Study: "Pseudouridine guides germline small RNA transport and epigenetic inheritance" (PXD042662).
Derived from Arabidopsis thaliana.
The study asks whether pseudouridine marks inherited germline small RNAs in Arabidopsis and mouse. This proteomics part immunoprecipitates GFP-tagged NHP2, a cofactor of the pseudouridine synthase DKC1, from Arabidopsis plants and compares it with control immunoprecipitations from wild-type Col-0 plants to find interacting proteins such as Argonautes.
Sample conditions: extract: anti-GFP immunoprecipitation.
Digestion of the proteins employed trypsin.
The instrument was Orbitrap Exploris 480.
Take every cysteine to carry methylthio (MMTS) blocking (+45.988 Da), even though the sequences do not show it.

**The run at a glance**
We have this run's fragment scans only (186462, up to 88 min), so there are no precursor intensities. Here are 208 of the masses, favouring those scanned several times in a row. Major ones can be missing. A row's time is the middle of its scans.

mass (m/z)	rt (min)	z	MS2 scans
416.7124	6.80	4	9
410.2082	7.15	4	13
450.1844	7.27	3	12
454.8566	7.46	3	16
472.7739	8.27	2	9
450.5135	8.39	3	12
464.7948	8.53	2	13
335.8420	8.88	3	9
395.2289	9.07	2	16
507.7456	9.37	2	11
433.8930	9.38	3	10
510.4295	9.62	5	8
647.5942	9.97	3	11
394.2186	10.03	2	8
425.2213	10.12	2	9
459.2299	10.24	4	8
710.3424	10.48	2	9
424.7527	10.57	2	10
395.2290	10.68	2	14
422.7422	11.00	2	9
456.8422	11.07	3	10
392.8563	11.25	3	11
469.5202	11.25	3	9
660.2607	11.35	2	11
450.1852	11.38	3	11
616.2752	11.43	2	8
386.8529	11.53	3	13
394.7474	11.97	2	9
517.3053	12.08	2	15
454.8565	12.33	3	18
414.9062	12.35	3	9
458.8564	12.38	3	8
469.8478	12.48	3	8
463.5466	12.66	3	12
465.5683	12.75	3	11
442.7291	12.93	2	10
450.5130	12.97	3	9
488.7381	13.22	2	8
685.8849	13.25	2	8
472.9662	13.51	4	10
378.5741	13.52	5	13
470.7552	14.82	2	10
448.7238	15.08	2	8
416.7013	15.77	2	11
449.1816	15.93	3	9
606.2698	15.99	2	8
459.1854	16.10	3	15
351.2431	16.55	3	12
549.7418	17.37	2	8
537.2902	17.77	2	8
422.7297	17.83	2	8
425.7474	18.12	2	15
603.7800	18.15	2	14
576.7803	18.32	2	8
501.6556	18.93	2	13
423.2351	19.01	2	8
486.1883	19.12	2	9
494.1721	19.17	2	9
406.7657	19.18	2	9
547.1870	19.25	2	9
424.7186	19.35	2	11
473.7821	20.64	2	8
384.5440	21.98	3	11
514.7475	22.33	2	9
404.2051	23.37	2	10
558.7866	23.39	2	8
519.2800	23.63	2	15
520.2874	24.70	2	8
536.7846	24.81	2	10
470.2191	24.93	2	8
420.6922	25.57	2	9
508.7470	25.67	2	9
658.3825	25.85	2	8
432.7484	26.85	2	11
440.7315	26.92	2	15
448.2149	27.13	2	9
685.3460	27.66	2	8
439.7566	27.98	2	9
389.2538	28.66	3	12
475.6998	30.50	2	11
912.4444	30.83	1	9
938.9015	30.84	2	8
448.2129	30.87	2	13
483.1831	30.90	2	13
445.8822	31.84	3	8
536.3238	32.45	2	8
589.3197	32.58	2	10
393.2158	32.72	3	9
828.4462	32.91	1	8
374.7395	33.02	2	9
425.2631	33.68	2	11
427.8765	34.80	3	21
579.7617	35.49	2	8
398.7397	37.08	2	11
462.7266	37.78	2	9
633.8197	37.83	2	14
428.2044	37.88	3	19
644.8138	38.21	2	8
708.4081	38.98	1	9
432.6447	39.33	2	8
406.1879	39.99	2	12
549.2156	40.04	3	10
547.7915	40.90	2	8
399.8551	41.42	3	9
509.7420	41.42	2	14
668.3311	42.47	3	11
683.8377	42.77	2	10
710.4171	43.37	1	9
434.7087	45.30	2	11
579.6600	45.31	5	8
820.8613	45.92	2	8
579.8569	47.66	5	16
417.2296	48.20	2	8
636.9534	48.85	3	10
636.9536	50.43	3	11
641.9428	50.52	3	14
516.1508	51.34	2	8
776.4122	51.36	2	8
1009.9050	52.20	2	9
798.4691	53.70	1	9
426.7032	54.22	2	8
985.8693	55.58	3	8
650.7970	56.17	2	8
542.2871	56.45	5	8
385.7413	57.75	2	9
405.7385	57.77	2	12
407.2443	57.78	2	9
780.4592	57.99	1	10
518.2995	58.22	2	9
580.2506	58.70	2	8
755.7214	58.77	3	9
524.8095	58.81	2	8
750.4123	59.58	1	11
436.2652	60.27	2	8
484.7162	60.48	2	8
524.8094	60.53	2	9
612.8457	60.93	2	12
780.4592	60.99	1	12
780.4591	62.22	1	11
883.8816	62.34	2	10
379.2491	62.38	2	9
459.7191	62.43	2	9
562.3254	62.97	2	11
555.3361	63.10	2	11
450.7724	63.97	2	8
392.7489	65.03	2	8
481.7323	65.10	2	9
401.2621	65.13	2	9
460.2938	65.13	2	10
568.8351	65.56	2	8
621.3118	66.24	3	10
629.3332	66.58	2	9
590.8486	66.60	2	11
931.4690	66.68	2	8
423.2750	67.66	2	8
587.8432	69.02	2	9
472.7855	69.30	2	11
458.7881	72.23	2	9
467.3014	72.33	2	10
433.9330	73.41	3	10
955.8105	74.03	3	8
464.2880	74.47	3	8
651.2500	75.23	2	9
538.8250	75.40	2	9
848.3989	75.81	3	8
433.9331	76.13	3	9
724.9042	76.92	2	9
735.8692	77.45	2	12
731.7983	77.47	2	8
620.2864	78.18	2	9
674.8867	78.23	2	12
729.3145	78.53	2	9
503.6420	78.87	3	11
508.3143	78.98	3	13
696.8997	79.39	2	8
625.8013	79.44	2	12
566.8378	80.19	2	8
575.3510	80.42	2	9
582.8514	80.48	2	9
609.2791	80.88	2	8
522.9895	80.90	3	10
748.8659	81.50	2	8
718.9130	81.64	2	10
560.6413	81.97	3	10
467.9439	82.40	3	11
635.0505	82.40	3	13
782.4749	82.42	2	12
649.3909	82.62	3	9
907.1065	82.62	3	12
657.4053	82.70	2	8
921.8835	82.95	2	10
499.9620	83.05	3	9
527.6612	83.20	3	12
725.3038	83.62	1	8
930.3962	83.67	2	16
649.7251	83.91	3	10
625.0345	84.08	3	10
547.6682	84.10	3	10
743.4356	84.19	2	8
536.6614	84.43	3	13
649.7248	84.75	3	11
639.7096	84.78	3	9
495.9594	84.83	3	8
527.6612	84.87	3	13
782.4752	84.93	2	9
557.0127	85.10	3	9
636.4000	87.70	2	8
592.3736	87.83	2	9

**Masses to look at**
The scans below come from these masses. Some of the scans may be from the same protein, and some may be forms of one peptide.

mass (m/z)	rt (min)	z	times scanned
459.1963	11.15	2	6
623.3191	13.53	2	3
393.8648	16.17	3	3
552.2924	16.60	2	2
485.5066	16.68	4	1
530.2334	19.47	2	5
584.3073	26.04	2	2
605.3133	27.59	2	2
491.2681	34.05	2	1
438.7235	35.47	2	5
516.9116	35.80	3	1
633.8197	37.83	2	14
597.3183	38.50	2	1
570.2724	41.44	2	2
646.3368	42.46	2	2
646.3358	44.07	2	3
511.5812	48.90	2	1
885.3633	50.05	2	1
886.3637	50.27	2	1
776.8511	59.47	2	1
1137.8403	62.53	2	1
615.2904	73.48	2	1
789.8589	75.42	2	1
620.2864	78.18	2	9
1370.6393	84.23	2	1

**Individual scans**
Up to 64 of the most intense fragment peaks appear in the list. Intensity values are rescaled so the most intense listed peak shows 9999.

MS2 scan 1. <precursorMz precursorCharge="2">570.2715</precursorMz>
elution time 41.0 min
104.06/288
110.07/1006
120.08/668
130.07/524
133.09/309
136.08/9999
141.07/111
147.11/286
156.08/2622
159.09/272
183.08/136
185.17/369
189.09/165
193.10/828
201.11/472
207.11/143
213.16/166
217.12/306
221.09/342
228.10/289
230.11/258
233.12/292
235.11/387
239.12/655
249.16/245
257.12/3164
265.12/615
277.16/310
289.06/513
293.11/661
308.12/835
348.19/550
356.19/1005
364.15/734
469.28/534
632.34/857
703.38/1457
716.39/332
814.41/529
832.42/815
Peak assignments: immonium Y = 136.08 | y2 = 257.12 | y1 = 156.08 | y6 = 703.38 | immonium H = 110.07 | y3 = 356.19 | y5 = 632.34 | b3 = 308.12 | int. GY-CO = 193.10 | y7 = 832.42 | int. YEA = 364.15 | int. YE = 293.11 | y2-H2O = 239.12 | int. YE-CO = 265.12 | int. AYL = 348.19 | y4 = 469.28 | y7-H2O = 814.41 | int. AY = 235.11 | int. LV-CO = 185.17 | int. GY = 221.09 | int. YL = 277.16 | int. YL-CO = 249.16 | int. LV = 213.16 | int. AY-CO = 207.11
Sequence: SGYEAYLVTH (confident)
Source protein: Beta-glucosidase 23 (BGLU23, Q9SR37)

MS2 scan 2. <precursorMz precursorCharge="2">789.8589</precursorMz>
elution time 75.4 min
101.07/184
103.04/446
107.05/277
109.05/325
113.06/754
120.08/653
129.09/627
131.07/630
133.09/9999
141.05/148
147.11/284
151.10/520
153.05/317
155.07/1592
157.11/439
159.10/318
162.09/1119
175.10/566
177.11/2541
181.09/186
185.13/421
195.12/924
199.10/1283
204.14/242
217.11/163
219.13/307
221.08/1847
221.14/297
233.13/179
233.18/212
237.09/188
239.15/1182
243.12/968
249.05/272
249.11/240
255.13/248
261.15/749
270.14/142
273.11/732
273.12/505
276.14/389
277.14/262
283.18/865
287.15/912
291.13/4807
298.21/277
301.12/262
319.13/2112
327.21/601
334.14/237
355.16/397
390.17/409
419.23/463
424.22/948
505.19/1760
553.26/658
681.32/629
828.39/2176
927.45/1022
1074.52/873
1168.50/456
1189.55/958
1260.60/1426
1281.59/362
Peak assignments: a2 = 291.13 | y7 = 828.39 | b2 = 319.13 | b4 = 505.19 | y11 = 1260.60 | y8 = 927.45 | y10 = 1189.55 | y4 = 424.22 | y9 = 1074.52 | y5 = 553.26 | immonium F = 120.08 | y6 = 681.32 | b3 = 390.17 | y1 = 147.11 | b2-H2O = 301.12 | y2 = 204.14 | int. ADF = 334.14 | immonium Q = 101.07
Sequence: [Delta:H(2)C(2)]-EYADFVFQEYGGK (probable)
Source protein: Beta-glucosidase 23 (BGLU23, Q9SR37)

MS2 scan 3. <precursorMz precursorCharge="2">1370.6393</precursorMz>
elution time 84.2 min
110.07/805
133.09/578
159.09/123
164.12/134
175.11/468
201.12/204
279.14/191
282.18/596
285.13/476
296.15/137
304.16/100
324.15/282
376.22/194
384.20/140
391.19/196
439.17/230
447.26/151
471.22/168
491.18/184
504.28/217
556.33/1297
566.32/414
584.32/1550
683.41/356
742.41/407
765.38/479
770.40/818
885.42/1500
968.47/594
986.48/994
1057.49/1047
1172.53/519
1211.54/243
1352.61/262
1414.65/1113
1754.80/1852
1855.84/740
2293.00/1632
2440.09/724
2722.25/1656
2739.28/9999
Peak assignments: y15 = 1754.80 | b5 = 584.32 | b7 = 885.42 | a5 = 556.33 | y12 = 1414.65 | y9 = 1057.49 | b8 = 986.48 | b6 = 770.40 | immonium H = 110.07 | y16 = 1855.84 | b3-H2O = 282.18 | b8-H2O = 968.47 | y10 = 1172.53 | y7 = 765.38 | int. FH = 285.13 | b5-H2O = 566.32 | a6 = 742.41 | int. HW = 324.15 | int. HWD = 439.17 | y4 = 504.28 | b2 = 201.12 | y3 = 391.19 | int. FHW = 471.22 | b4 = 447.26 | int. VFH = 384.20 | immonium W = 159.09 | y2 = 304.16
Sequence: VTVFHWDTPQDLEDEYGGFLSER (probable)
Source protein: Beta-glucosidase 23 (BGLU23, Q9SR37)

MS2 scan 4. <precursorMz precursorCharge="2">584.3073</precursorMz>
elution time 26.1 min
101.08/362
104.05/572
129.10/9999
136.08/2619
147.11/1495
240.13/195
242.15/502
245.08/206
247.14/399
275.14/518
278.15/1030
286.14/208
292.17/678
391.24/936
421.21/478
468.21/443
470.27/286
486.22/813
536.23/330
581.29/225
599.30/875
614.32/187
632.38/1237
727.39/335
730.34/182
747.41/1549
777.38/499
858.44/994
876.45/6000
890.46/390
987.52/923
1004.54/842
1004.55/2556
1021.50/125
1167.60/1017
Peak assignments: y1-H2O = 129.10 | y7 = 876.45 | immonium Y = 136.08 | y8 = 1004.55 | y6 = 747.41 | y5 = 632.38 | y2 = 278.15 | prec = 1167.60 | y7-H2O = 858.44 | y3 = 391.24 | y8-NH3 = 987.52 | int. EDIQ = 486.22 | b2 = 292.17 | immonium M = 104.05 | b2-NH3 = 275.14 | b6 = 777.38 | b3 = 421.21 | b7 = 890.46 | b4 = 536.23 | int. ED = 245.08 | b8 = 1021.50
Sequence: YKEDIQLMK (confident)
Source protein: Beta-glucosidase 23 (BGLU23, Q9SR37) (or a close relative)

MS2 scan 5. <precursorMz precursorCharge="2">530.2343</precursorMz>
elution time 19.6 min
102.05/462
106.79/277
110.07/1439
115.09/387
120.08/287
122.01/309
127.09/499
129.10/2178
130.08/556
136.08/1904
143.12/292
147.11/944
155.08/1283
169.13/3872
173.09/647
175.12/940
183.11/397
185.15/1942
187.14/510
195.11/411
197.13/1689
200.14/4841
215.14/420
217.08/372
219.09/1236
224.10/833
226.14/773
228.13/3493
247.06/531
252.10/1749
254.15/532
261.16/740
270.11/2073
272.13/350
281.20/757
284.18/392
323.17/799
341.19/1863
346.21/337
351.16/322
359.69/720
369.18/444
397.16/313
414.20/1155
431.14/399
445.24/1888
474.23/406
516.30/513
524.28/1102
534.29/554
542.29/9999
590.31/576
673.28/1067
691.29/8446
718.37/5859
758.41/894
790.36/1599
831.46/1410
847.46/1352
Peak assignments: y5 = 542.29 | y6 = 691.29 | y4 = 445.24 | y7 = 790.36 | y5-H2O = 524.28 | y6-H2O = 673.28 | y1 = 147.11 | y2 = 261.16 | int. GPV = 254.15 | b4 = 369.18 | b4-H2O = 351.16
Sequence: DGPVCPPSNK (confident)
Source protein: Beta-glucosidase 23 (BGLU23, Q9SR37)

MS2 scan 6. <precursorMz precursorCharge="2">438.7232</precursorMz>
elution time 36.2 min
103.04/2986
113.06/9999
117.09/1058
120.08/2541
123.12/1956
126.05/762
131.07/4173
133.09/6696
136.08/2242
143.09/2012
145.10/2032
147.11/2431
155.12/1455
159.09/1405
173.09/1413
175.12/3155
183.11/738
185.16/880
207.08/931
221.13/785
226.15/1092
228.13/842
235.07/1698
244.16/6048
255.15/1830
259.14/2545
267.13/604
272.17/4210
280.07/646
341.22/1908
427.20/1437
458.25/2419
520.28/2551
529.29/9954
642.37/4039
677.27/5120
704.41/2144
Peak assignments: y4 = 529.29 | y2 = 272.17 | y5 = 642.37 | y1 = 175.12 | y3 = 458.25 | y2-NH3 = 255.15 | b2 = 235.07 | immonium W = 159.09 | a2 = 207.08
Sequence: M[Oxidation]SIAWPR (confident)
Source protein: Beta-glucosidase 23 (BGLU23, Q9SR37)

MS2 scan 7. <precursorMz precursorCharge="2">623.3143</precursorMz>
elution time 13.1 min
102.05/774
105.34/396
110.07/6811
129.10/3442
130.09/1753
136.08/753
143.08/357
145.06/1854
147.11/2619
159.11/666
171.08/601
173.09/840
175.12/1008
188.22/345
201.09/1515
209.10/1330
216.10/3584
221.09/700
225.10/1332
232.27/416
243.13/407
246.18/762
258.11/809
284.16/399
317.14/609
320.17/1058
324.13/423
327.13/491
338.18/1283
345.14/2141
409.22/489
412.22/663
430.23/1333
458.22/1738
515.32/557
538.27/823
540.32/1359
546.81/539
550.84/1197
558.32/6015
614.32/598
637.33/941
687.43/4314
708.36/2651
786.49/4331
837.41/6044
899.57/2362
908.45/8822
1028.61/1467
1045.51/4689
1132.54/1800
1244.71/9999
Peak assignments: b9 = 908.45 | immonium H = 110.07 | b8 = 837.41 | y9 = 1045.51 | b7 = 708.36 | y10 = 1132.54 | b3 = 338.18 | b3-H2O = 320.17 | y1 = 175.12 | y5 = 637.33 | b5 = 538.27 | immonium E = 102.05 | immonium Y = 136.08 | b4 = 409.22
Sequence: ISHAEAVEAYR (confident)
Source protein: Beta-glucosidase 23 (BGLU23, Q9SR37)

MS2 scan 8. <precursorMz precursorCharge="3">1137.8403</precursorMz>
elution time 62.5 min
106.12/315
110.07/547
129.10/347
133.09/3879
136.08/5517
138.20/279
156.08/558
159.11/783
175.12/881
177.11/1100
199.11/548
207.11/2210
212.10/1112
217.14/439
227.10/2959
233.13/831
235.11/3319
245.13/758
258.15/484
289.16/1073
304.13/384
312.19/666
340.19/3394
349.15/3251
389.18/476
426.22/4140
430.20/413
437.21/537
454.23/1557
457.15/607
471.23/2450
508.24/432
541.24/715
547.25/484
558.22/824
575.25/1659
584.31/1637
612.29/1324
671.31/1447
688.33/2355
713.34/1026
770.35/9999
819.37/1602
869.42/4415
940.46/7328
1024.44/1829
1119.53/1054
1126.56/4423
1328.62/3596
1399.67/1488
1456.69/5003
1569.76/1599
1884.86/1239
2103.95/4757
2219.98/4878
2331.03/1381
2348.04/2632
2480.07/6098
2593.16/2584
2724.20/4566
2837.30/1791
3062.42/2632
Peak assignments: y7 = 770.35 | y9 = 940.46 | y24 = 2480.07 | immonium Y = 136.08 | y15 = 1456.69 | y22 = 2219.98 | y26 = 2724.20 | y11 = 1126.56 | y8 = 869.42 | y3 = 426.22 | y13 = 1328.62 | int. PEI = 340.19 | b2 = 235.11 | b3 = 349.15 | int. PE = 227.10 | y25 = 2593.16 | int. PEIM = 471.23 | b6 = 688.33 | a2 = 207.11 | y27 = 2837.30 | b5 = 575.25 | int. PEIMI = 584.31 | b7 = 819.37 | y16 = 1569.76 | int. NPEI = 454.23 | y14 = 1399.67 | b6-NH3 = 671.31 | y23-H2O = 2331.03 | y5 = 612.29 | y19 = 1884.86 | int. NP = 212.10 | y2 = 289.16 | y6 = 713.34 | y1 = 175.12 | b5-NH3 = 558.22 | int. IM = 245.13 | y4 = 541.24 | int. PE-CO = 199.11 | immonium H = 110.07 | int. SVA = 258.15 | a5 = 547.25 | int. IM-CO = 217.14
Sequence: YANPEIMIMEN[Deamidated]GYGEELGASDSVAVGTADHNR (probable)
Source protein: Beta-glucosidase 23 (BGLU23, Q9SR37)

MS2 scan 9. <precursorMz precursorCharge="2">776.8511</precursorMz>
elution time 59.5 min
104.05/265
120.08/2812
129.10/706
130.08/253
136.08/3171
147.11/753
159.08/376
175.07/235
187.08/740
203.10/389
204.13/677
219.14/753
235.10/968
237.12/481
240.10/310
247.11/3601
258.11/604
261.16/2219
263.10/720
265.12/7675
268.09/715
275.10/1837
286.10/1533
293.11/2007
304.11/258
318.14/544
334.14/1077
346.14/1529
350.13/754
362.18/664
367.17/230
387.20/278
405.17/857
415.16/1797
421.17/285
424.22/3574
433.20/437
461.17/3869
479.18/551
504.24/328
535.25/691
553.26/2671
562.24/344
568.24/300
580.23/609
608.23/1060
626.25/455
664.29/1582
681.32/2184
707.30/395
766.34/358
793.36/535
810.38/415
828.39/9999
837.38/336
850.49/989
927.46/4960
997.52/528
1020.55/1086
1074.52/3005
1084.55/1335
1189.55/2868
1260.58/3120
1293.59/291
Relative to scan 2, this peptide measures about 26.02 Da lighter. The peaks in common include scan 2's y4, y5, y6, y7, y8, y9, y10 and y11. Shifted by that mass: that scan's b2 to 293.11, b4 to 479.18.
Peak assignments: y7 = 828.39 | a2 = 265.12 | y8 = 927.46 | b4-H2O = 461.17 | y4 = 424.22 | immonium Y = 136.08 | y11 = 1260.58 | y9 = 1074.52 | y10 = 1189.55 | immonium F = 120.08 | y5 = 553.26 | y3 = 261.16 | y6 = 681.32 | b2 = 293.11 | b2-H2O = 275.10 | y6-NH3 = 664.29 | b3-H2O = 346.14 | int. ADF = 334.14 | b5-H2O = 608.23 | int. YAD = 350.13 | y1 = 147.11 | int. DF = 263.10 | y1-H2O = 129.10 | y5-H2O = 535.25 | y2 = 204.13 | int. QE = 258.11 | b4 = 479.18 | b5 = 626.25 | y7-H2O = 810.38 | b6-H2O = 707.30 | int. VFQE = 504.24 | int. QE-H2O = 240.10 | int. FQEY = 568.24 | int. QEY = 421.17
Sequence: EYADFVFQEYGGK (confident)
Source protein: Beta-glucosidase 23 (BGLU23, Q9SR37)
Likely co-fragmented peptide: DSTYSM[Oxidation]SSTLTLTK (2+), giving b3 = 304.11 | y8 = 850.49 | y9 = 997.52 | y10 = 1084.55

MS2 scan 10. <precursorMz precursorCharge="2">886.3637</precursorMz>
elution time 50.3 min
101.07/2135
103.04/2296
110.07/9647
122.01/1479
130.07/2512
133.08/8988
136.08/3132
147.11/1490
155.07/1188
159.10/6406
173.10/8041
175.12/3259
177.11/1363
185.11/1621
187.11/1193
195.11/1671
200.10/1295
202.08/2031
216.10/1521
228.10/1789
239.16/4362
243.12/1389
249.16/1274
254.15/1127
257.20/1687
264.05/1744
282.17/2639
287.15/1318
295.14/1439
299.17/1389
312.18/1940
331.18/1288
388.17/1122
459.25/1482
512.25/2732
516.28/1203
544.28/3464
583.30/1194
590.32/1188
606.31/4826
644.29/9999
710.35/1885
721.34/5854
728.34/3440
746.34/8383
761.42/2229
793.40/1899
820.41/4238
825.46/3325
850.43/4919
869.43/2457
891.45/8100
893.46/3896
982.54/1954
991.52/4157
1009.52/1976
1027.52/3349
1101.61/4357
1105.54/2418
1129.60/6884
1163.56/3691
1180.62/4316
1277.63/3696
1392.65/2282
Peak assignments: immonium H = 110.07 | y7 = 891.45 | y5 = 721.34 | y4 = 606.31 | y6 = 820.41 | y9-H2O++ = 544.28 | y1 = 175.12 | y9 = 1105.54 | y2 = 312.18 | b2 = 264.05 | y3 = 459.25 | a1 = 122.01
Sequence: CNNDNGDVAVDFFHR with an M+3 precursor (probable)
Source protein: Beta-glucosidase 23 (BGLU23, Q9SR37)

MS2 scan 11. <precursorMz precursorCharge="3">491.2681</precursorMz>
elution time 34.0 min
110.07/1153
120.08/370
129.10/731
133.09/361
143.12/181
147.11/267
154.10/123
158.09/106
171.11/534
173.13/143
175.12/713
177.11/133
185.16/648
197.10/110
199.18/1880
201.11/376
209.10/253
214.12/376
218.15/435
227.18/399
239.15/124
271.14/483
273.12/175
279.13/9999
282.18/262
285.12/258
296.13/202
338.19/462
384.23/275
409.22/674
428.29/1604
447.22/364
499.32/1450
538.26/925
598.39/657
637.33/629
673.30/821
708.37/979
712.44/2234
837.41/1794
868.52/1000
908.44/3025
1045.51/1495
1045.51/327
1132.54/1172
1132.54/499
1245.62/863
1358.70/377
Against scan 7, this peptide measures about 226.17 Da heavier. Shared peaks include scan 7's y5, y9 and y10.
Peak assignments: y8 = 908.44 | a2 = 199.18 | y7 = 837.41 | y9 = 1045.51 | y10 = 1132.54 | immonium H = 110.07 | y6 = 708.37 | y4 = 538.26 | y11 = 1245.62 | y3 = 409.22 | y5 = 637.33 | y2 = 338.19 | b2 = 227.18 | y12 = 1358.70 | int. SHA = 296.13 | y1-NH3 = 158.09
Sequence: LLISHAEAVEAYR (confident)
Source protein: Beta-glucosidase 23 (BGLU23, Q9SR37)

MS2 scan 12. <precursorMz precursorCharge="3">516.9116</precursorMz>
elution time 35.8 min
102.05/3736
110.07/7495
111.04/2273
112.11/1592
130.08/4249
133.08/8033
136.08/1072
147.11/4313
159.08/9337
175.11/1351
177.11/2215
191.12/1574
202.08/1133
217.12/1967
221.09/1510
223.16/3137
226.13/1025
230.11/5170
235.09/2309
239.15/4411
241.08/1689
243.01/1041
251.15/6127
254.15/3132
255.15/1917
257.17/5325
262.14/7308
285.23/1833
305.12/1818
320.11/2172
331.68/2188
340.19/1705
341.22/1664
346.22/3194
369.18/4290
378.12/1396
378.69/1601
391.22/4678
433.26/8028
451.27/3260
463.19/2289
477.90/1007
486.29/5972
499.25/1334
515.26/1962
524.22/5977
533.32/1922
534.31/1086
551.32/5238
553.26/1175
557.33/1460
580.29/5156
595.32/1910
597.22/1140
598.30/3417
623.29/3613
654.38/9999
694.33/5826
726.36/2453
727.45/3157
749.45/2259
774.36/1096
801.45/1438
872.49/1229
Peak assignments: b4-H2O = 433.26 | immonium H = 110.07 | y2 = 262.14 | b2 = 251.15 | y4 = 524.22 | y6 = 694.33 | b5-H2O = 580.29 | y1 = 147.11 | immonium E = 102.05 | y5 = 623.29 | b5 = 598.30 | b4 = 451.27 | b3-H2O = 346.22 | a2 = 223.16 | b6 = 726.36 | int. AVC = 320.11 | b5-CH4SO = 534.31 | b4++ = 226.13
Sequence: HLLSM[Oxidation]QEAVCIDK (confident)
Source protein: Beta-glucosidase 23 (BGLU23, Q9SR37)

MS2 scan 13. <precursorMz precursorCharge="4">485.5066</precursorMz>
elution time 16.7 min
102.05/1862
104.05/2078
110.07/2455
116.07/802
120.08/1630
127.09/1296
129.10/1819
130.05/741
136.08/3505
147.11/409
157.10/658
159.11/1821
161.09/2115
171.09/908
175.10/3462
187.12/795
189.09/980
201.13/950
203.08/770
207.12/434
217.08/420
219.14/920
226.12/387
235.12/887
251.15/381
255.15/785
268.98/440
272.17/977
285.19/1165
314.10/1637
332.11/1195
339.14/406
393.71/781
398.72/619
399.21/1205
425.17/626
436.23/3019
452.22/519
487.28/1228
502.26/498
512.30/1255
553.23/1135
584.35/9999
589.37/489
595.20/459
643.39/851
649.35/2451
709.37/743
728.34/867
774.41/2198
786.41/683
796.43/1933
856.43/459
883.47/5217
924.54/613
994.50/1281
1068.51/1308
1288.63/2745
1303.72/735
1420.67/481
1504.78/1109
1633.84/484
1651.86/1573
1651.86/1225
Peak assignments: y5 = 584.35 | immonium H = 110.07 | a2 = 161.09 | y7 = 796.43 | immonium E = 102.05 | immonium F = 120.08 | y14 = 1651.86 | y13 = 1504.78 | b2 = 189.09 | y2 = 272.17 | y2-NH3 = 255.15 | y12++ = 709.37 | y11 = 1303.72 | y7++ = 398.72 | y8 = 924.54 | int. SNHL = 452.22 | y13+++ = 502.26 | y14-H2O = 1633.84 | int. SNH = 339.14
Sequence: TSVFSNHLEKPDPSKPR (confident)
Source protein: Beta-glucosidase 23 (BGLU23, Q9SR37)

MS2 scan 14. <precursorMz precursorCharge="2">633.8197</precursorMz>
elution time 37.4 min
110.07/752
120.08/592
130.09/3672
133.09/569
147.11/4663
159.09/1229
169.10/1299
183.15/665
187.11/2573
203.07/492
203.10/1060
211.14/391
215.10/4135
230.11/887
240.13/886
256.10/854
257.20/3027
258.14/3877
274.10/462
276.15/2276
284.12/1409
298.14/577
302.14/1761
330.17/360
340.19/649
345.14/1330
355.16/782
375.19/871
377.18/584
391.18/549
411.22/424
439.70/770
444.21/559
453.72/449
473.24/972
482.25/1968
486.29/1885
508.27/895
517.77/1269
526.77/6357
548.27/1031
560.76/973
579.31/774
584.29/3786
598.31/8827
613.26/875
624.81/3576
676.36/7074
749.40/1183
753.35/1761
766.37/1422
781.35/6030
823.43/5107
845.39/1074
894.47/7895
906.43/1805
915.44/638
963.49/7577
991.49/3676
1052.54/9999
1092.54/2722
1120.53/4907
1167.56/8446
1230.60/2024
Peak assignments: y9 = 1052.54 | y10 = 1167.56 | a9 = 963.49 | y9++ = 526.77 | b10 = 1120.53 | y1 = 147.11 | b2 = 215.10 | y2-H2O = 258.14 | y10++ = 584.29 | b9 = 991.49 | y1-NH3 = 130.09 | prec-H2O++ = 624.81 | a2 = 187.11 | y2 = 276.15 | y9-H2O++ = 517.77 | b10++ = 560.76 | immonium H = 110.07 | b4 = 411.22 | int. ELS = 330.17
Sequence: VN[Deamidated]PVELSHNEK (likely)
Source protein: Uncharacterized protein (AN1_LOCUS1804, A0A654EAC0), if the peptide is right

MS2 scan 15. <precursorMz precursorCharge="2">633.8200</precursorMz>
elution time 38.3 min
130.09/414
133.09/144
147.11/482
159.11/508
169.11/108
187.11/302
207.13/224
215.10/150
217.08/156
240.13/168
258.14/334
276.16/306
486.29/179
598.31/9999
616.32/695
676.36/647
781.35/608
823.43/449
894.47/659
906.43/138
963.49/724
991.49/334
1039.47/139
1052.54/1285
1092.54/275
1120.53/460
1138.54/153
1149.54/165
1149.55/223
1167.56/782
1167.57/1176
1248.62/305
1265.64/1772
Peak assignments: y9 = 1052.54 | y10 = 1167.56 | a9 = 963.49 | y1 = 147.11 | b10 = 1120.53 | y1-NH3 = 130.09 | y2-H2O = 258.14 | b9 = 991.49 | y2 = 276.16 | a10 = 1092.54 | y10-H2O = 1149.55 | b2 = 215.10
Sequence: VN[Deamidated]PVELSHNEK (likely); DVSAFIMNLEK (unlikely)
Source protein: Uncharacterized protein (AN1_LOCUS1804, A0A654EAC0), if the peptide is right

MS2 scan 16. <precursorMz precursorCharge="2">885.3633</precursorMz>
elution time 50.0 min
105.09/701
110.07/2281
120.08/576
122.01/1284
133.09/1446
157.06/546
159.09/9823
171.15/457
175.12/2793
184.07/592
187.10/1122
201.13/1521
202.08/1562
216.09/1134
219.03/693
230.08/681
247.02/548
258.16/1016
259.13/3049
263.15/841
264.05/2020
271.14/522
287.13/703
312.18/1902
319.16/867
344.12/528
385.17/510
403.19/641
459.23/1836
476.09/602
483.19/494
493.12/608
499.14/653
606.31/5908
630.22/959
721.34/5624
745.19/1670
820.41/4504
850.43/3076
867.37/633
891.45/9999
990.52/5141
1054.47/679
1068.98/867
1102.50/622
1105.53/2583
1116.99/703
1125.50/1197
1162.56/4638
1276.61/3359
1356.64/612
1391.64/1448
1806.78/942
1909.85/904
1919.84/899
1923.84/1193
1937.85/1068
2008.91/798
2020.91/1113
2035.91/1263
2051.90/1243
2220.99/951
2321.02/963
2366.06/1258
Peak assignments: y7 = 891.45 | y4 = 606.31 | y5 = 721.34 | y8 = 990.52 | y10 = 1162.56 | y6 = 820.41 | y11 = 1276.61 | y1 = 175.12 | y9 = 1105.53 | immonium H = 110.07 | b2 = 264.05 | y2 = 312.18 | int. ND-CO = 202.08 | y12 = 1391.64 | a1 = 122.01 | int. ND = 230.08 | b4 = 493.12 | b4-NH3 = 476.09 | immonium F = 120.08 | b2-NH3 = 247.02 | int. NND = 344.12
Sequence: CNNDNGDVAVDFFHR with an M+1 precursor (confident)
Source protein: Beta-glucosidase 23 (BGLU23, Q9SR37)

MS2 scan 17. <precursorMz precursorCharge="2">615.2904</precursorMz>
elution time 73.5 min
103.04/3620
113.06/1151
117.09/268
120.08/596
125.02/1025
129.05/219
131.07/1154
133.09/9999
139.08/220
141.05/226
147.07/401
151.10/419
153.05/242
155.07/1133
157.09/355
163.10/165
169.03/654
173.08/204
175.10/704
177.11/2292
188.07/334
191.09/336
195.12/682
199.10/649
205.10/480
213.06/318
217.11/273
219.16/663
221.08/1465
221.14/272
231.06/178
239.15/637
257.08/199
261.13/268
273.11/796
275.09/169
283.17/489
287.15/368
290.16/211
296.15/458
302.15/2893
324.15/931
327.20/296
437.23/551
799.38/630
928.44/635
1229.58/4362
Peak assignments: y2 = 302.15 | b2 = 324.15 | b7 = 928.44 | b6 = 799.38 | immonium F = 120.08 | b3 = 437.23 | y1 = 205.10 | a2 = 296.15
Sequence: HWITFNEPW (confident)
Source protein: Beta-glucosidase 23 (BGLU23, Q9SR37) (or a close relative)

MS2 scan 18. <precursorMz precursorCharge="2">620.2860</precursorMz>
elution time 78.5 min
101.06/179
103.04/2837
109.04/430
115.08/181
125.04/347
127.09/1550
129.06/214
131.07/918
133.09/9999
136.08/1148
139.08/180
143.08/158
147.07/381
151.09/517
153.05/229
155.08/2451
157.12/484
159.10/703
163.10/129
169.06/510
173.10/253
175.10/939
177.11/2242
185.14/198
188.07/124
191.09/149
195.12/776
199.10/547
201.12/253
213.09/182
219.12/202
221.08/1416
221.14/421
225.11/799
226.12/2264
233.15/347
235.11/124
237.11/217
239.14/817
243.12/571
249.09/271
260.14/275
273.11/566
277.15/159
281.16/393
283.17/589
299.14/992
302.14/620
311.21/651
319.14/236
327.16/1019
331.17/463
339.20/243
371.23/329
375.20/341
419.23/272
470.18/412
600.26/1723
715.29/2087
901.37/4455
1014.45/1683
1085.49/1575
Peak assignments: y6 = 901.37 | b3 = 226.12 | y5 = 715.29 | y4 = 600.26 | y7 = 1014.45 | y8 = 1085.49 | a2 = 127.09 | immonium Y = 136.08 | a4 = 311.21 | b4 = 339.20
Sequence: GPALWDIYCR (confident)
Source protein: Beta-glucosidase 23 (BGLU23, Q9SR37) (or a close relative)

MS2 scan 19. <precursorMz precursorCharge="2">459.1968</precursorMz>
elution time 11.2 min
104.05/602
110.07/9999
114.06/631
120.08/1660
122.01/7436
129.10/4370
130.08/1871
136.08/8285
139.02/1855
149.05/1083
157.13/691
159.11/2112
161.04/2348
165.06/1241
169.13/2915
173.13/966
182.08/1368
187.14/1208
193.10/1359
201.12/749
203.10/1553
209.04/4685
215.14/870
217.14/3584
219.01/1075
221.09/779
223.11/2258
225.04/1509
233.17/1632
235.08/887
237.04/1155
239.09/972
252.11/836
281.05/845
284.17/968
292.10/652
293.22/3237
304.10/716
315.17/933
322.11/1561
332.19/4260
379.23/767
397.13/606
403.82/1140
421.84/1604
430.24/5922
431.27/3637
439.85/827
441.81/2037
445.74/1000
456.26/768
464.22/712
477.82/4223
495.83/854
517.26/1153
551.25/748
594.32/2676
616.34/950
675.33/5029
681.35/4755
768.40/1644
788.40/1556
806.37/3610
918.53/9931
Peak assignments: immonium Y = 136.08 | a1 = 122.01 | y6 = 681.35 | a2 = 209.04 | y1-H2O = 129.10 | y3 = 332.19 | y5 = 594.32 | y7 = 768.40 | b2 = 237.04 | y3-NH3 = 315.17 | y2-NH3 = 201.12
Sequence: CSSYVNAK (likely)
Source protein: Beta-glucosidase 23 (BGLU23, Q9SR37), if the peptide is right

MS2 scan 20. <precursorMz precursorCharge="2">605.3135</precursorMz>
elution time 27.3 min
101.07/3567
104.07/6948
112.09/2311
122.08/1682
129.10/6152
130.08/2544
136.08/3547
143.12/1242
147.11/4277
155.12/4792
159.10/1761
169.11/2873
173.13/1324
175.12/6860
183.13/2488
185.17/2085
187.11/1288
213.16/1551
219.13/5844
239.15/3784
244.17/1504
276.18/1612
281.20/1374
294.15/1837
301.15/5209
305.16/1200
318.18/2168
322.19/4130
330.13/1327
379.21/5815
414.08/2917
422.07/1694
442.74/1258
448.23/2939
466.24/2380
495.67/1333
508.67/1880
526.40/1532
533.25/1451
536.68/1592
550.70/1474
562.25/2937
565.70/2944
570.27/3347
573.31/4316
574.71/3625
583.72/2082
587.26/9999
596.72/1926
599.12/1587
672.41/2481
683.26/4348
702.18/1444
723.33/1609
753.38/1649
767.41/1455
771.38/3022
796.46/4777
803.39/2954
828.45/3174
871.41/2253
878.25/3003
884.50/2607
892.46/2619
Peak assignments: y1-H2O = 129.10 | b2-NH3 = 301.15 | prec-CH4SO++ = 573.31 | y1 = 147.11 | immonium Q = 101.07 | immonium Y = 136.08 | y7-CH4SO = 828.45 | b6 = 803.39 | b4 = 562.25 | y7 = 892.46 | b2 = 318.18 | y2 = 294.15
Sequence: [Delta:H(2)C(2)]-YKEDIQLM[Oxidation]K (unlikely)
Source protein: Beta-glucosidase 23 (BGLU23, Q9SR37) (or a close relative), if the peptide is right

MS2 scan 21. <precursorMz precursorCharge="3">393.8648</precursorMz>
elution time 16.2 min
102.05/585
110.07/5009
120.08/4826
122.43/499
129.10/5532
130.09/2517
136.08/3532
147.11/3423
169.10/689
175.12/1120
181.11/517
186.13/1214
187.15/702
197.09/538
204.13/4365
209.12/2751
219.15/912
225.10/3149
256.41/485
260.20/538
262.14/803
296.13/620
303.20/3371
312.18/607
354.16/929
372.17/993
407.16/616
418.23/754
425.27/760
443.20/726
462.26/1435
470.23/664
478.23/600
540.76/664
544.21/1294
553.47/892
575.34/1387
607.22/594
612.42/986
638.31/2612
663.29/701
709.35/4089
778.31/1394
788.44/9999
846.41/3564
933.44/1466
Peak assignments: immonium H = 110.07 | immonium F = 120.08 | y2 = 204.13 | y7 = 709.35 | y8 = 846.41 | immonium Y = 136.08 | y1 = 147.11 | y3 = 303.20 | int. SH = 225.10 | y6 = 638.31 | y1-NH3 = 130.09 | y9 = 933.44 | y2-H2O = 186.13 | int. FSH = 372.17 | int. FSH-H2O = 354.16 | a2 = 219.15 | y4 = 418.23 | y10++ = 540.76 | int. SHA = 296.13
Sequence: VFSHAGYDVGK (confident)
Source protein: Beta-glucosidase 23 (BGLU23, Q9SR37)

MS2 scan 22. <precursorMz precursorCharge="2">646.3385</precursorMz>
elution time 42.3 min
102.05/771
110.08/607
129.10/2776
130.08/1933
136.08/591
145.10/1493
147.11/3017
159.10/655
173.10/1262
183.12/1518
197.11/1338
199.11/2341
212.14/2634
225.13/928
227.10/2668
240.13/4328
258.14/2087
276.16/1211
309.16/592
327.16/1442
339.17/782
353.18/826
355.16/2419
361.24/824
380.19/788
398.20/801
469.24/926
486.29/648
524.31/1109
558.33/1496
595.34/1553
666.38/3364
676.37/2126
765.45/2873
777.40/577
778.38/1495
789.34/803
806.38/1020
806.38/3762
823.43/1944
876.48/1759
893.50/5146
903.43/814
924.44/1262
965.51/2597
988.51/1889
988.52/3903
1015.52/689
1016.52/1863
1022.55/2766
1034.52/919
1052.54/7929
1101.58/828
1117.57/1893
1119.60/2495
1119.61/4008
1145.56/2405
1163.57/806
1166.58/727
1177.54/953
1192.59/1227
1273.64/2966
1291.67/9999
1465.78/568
Peak assignments: no assignments
Sequence: unidentified

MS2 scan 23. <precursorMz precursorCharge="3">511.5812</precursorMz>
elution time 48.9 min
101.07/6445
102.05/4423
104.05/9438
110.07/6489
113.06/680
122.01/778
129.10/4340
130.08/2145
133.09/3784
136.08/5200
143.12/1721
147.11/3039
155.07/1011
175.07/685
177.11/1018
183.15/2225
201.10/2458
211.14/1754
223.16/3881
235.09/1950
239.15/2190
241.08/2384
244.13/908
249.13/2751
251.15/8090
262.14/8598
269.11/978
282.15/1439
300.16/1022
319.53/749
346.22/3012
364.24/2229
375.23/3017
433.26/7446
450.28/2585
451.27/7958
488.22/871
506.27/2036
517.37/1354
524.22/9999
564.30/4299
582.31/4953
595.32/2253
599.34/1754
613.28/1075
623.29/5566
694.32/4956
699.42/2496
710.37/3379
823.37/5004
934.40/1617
Against scan 12, this peptide measures about 15.99 Da lighter. The peaks in common include that scan's b2, b4, y1, y2, y4, y5 and y6. Moved by the same mass: scan 12's b5 to 582.31, b6 to 710.37.
Peak assignments: y4 = 524.22 | immonium M = 104.05 | y2 = 262.14 | b2 = 251.15 | b4 = 451.27 | b4-H2O = 433.26 | immonium H = 110.07 | immonium Q = 101.07 | y5 = 623.29 | y7 = 823.37 | y6 = 694.32 | b5 = 582.31 | y1-H2O = 129.10 | b5-H2O = 564.30 | a2 = 223.16 | b6 = 710.37 | y1 = 147.11 | y3 = 375.23 | b3-H2O = 346.22 | b3 = 364.24 | y8-NH3 = 934.40 | int. EAV-H2O = 282.15 | int. EAV = 300.16 | y2-H2O = 244.13
Sequence: HLLSMQEAVCIDK (confident)
Source protein: Beta-glucosidase 23 (BGLU23, Q9SR37)

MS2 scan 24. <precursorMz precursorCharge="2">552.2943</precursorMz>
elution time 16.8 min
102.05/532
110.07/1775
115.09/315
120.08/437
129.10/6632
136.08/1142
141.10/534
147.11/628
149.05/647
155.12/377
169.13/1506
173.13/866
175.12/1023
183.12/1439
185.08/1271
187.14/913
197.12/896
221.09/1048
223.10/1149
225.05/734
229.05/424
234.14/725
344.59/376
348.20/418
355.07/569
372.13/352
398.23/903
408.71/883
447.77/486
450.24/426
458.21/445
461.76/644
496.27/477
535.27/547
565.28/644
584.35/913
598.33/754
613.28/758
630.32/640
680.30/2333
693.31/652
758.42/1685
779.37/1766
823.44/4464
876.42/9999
Peak assignments: y7 = 876.42 | y5 = 680.30 | y6 = 779.37 | y1 = 175.12 | immonium F = 120.08
Sequence: KVPVDDQFR (confident)
Source protein: 54 kDa cell wall protein (P80828) (or a close relative)

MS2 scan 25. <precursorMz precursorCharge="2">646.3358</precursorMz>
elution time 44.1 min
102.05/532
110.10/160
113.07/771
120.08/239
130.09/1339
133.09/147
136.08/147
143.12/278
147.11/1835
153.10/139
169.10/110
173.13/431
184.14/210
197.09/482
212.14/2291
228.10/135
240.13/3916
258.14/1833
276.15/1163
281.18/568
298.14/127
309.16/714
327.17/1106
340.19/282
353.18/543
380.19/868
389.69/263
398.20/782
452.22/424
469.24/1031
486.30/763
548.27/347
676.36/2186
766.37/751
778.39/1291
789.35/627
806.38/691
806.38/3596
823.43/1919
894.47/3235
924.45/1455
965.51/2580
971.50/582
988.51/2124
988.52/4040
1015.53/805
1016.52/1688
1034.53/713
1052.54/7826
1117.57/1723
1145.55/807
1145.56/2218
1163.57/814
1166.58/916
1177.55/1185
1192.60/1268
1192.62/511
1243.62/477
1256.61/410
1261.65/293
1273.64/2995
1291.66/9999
Peak assignments: prec = 1291.66 | y9 = 1052.54 | a9 = 988.52 | b2 = 240.13 | a2 = 212.14 | b10 = 1145.56 | y1 = 147.11 | y2-H2O = 258.14 | a10 = 1117.57 | b9 = 1016.52 | y1-NH3 = 130.09 | y2 = 276.15 | y8-H2O++ = 469.24 | y10 = 1166.58 | y9-H2O = 1034.53 | immonium E = 102.05 | b5-NH3 = 548.27
Sequence: [Delta:H(2)C(2)]-VNPVELSHNEK (unlikely); EKM[Oxidation]VNRELEK (unlikely)
Source protein: Uncharacterized protein (AN1_LOCUS1804, A0A654EAC0), if the peptide is right

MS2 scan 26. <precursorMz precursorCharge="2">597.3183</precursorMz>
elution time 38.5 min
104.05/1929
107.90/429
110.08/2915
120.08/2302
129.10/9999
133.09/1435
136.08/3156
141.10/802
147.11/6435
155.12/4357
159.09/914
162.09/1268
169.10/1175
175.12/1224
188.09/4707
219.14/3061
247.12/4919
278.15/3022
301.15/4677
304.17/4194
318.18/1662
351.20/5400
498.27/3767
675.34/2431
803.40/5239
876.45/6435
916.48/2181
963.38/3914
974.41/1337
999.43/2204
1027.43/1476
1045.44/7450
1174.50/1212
Peak assignments: y1-H2O = 129.10 | y1 = 147.11 | y7 = 876.45 | b6 = 803.40 | b2-NH3 = 301.15 | immonium Y = 136.08 | b5 = 675.34 | b7 = 916.48 | immonium M = 104.05 | b2 = 318.18 | a1 = 162.09
Sequence: [Delta:H(2)C(2)]-YKEDIQLMK (possible)
Source protein: Beta-glucosidase 23 (BGLU23, Q9SR37) (or a close relative), if the peptide is right

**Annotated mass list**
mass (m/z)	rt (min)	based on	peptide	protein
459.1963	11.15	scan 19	CSSYVNAK (uncertain)	BGLU23, if the peptide is right
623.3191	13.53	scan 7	ISHAEAVEAYR	BGLU23
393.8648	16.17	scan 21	VFSHAGYDVGK	BGLU23
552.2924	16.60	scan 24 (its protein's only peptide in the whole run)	KVPVDDQFR	54 kDa cell wall protein (P80828) (or a close relative) (rests on one peptide)
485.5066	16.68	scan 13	TSVFSNHLEKPDPSKPR	BGLU23
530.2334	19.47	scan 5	DGPVCPPSNK	BGLU23
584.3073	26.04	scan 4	YKEDIQLMK	BGLU23 (or a close relative)
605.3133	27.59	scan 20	[Delta:H(2)C(2)]-YKEDIQLM[Oxidation]K (only a guess)	BGLU23 (or a close relative), if the peptide is right
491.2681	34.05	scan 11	LLISHAEAVEAYR	BGLU23
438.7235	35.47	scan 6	M[Oxidation]SIAWPR	BGLU23
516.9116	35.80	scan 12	HLLSM[Oxidation]QEAVCIDK	BGLU23
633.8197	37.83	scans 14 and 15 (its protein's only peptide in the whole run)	VN[Deamidated]PVELSHNEK (uncertain)	Uncharacterized protein (A0A654EAC0), if the peptide is right (rests on one peptide)
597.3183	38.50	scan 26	[Delta:H(2)C(2)]-YKEDIQLMK (only a guess)	BGLU23 (or a close relative), if the peptide is right
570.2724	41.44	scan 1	SGYEAYLVTH	BGLU23
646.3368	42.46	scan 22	no label	-
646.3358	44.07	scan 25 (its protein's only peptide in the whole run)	[Delta:H(2)C(2)]-VNPVELSHNEK (only a guess)	Uncharacterized protein (A0A654EAC0), if the peptide is right (rests on one peptide)
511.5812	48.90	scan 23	HLLSMQEAVCIDK	BGLU23
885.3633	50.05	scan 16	CNNDNGDVAVDFFHR with an M+1 precursor	BGLU23
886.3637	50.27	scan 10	CNNDNGDVAVDFFHR with an M+3 precursor	BGLU23
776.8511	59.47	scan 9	EYADFVFQEYGGK	BGLU23
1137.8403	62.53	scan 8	YANPEIMIMEN[Deamidated]GYGEELGASDSVAVGTADHNR	BGLU23
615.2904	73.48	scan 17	HWITFNEPW	BGLU23 (or a close relative)
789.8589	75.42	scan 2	[Delta:H(2)C(2)]-EYADFVFQEYGGK	BGLU23
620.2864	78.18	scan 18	GPALWDIYCR	BGLU23 (or a close relative)
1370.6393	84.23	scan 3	VTVFHWDTPQDLEDEYGGFLSER	BGLU23

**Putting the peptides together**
- Scans 1, 2, 3, 4, 5, 6, 7, 8, 9, 10, 11, 12, 13, 16, 17, 18, 21 and 23: 15 peptides of Beta-glucosidase 23 (BGLU23, Q9SR37). These scans cover residues 25-34, 65-74, 80-103, 112-118, 153-175, 182-194, 197-216, 235-244, 246-258, 347-363, 409-440 and 447-459 of its 524 residues. 3 of the peptides could also come from a close relative. Scans 19, 20 and 26 may belong here too.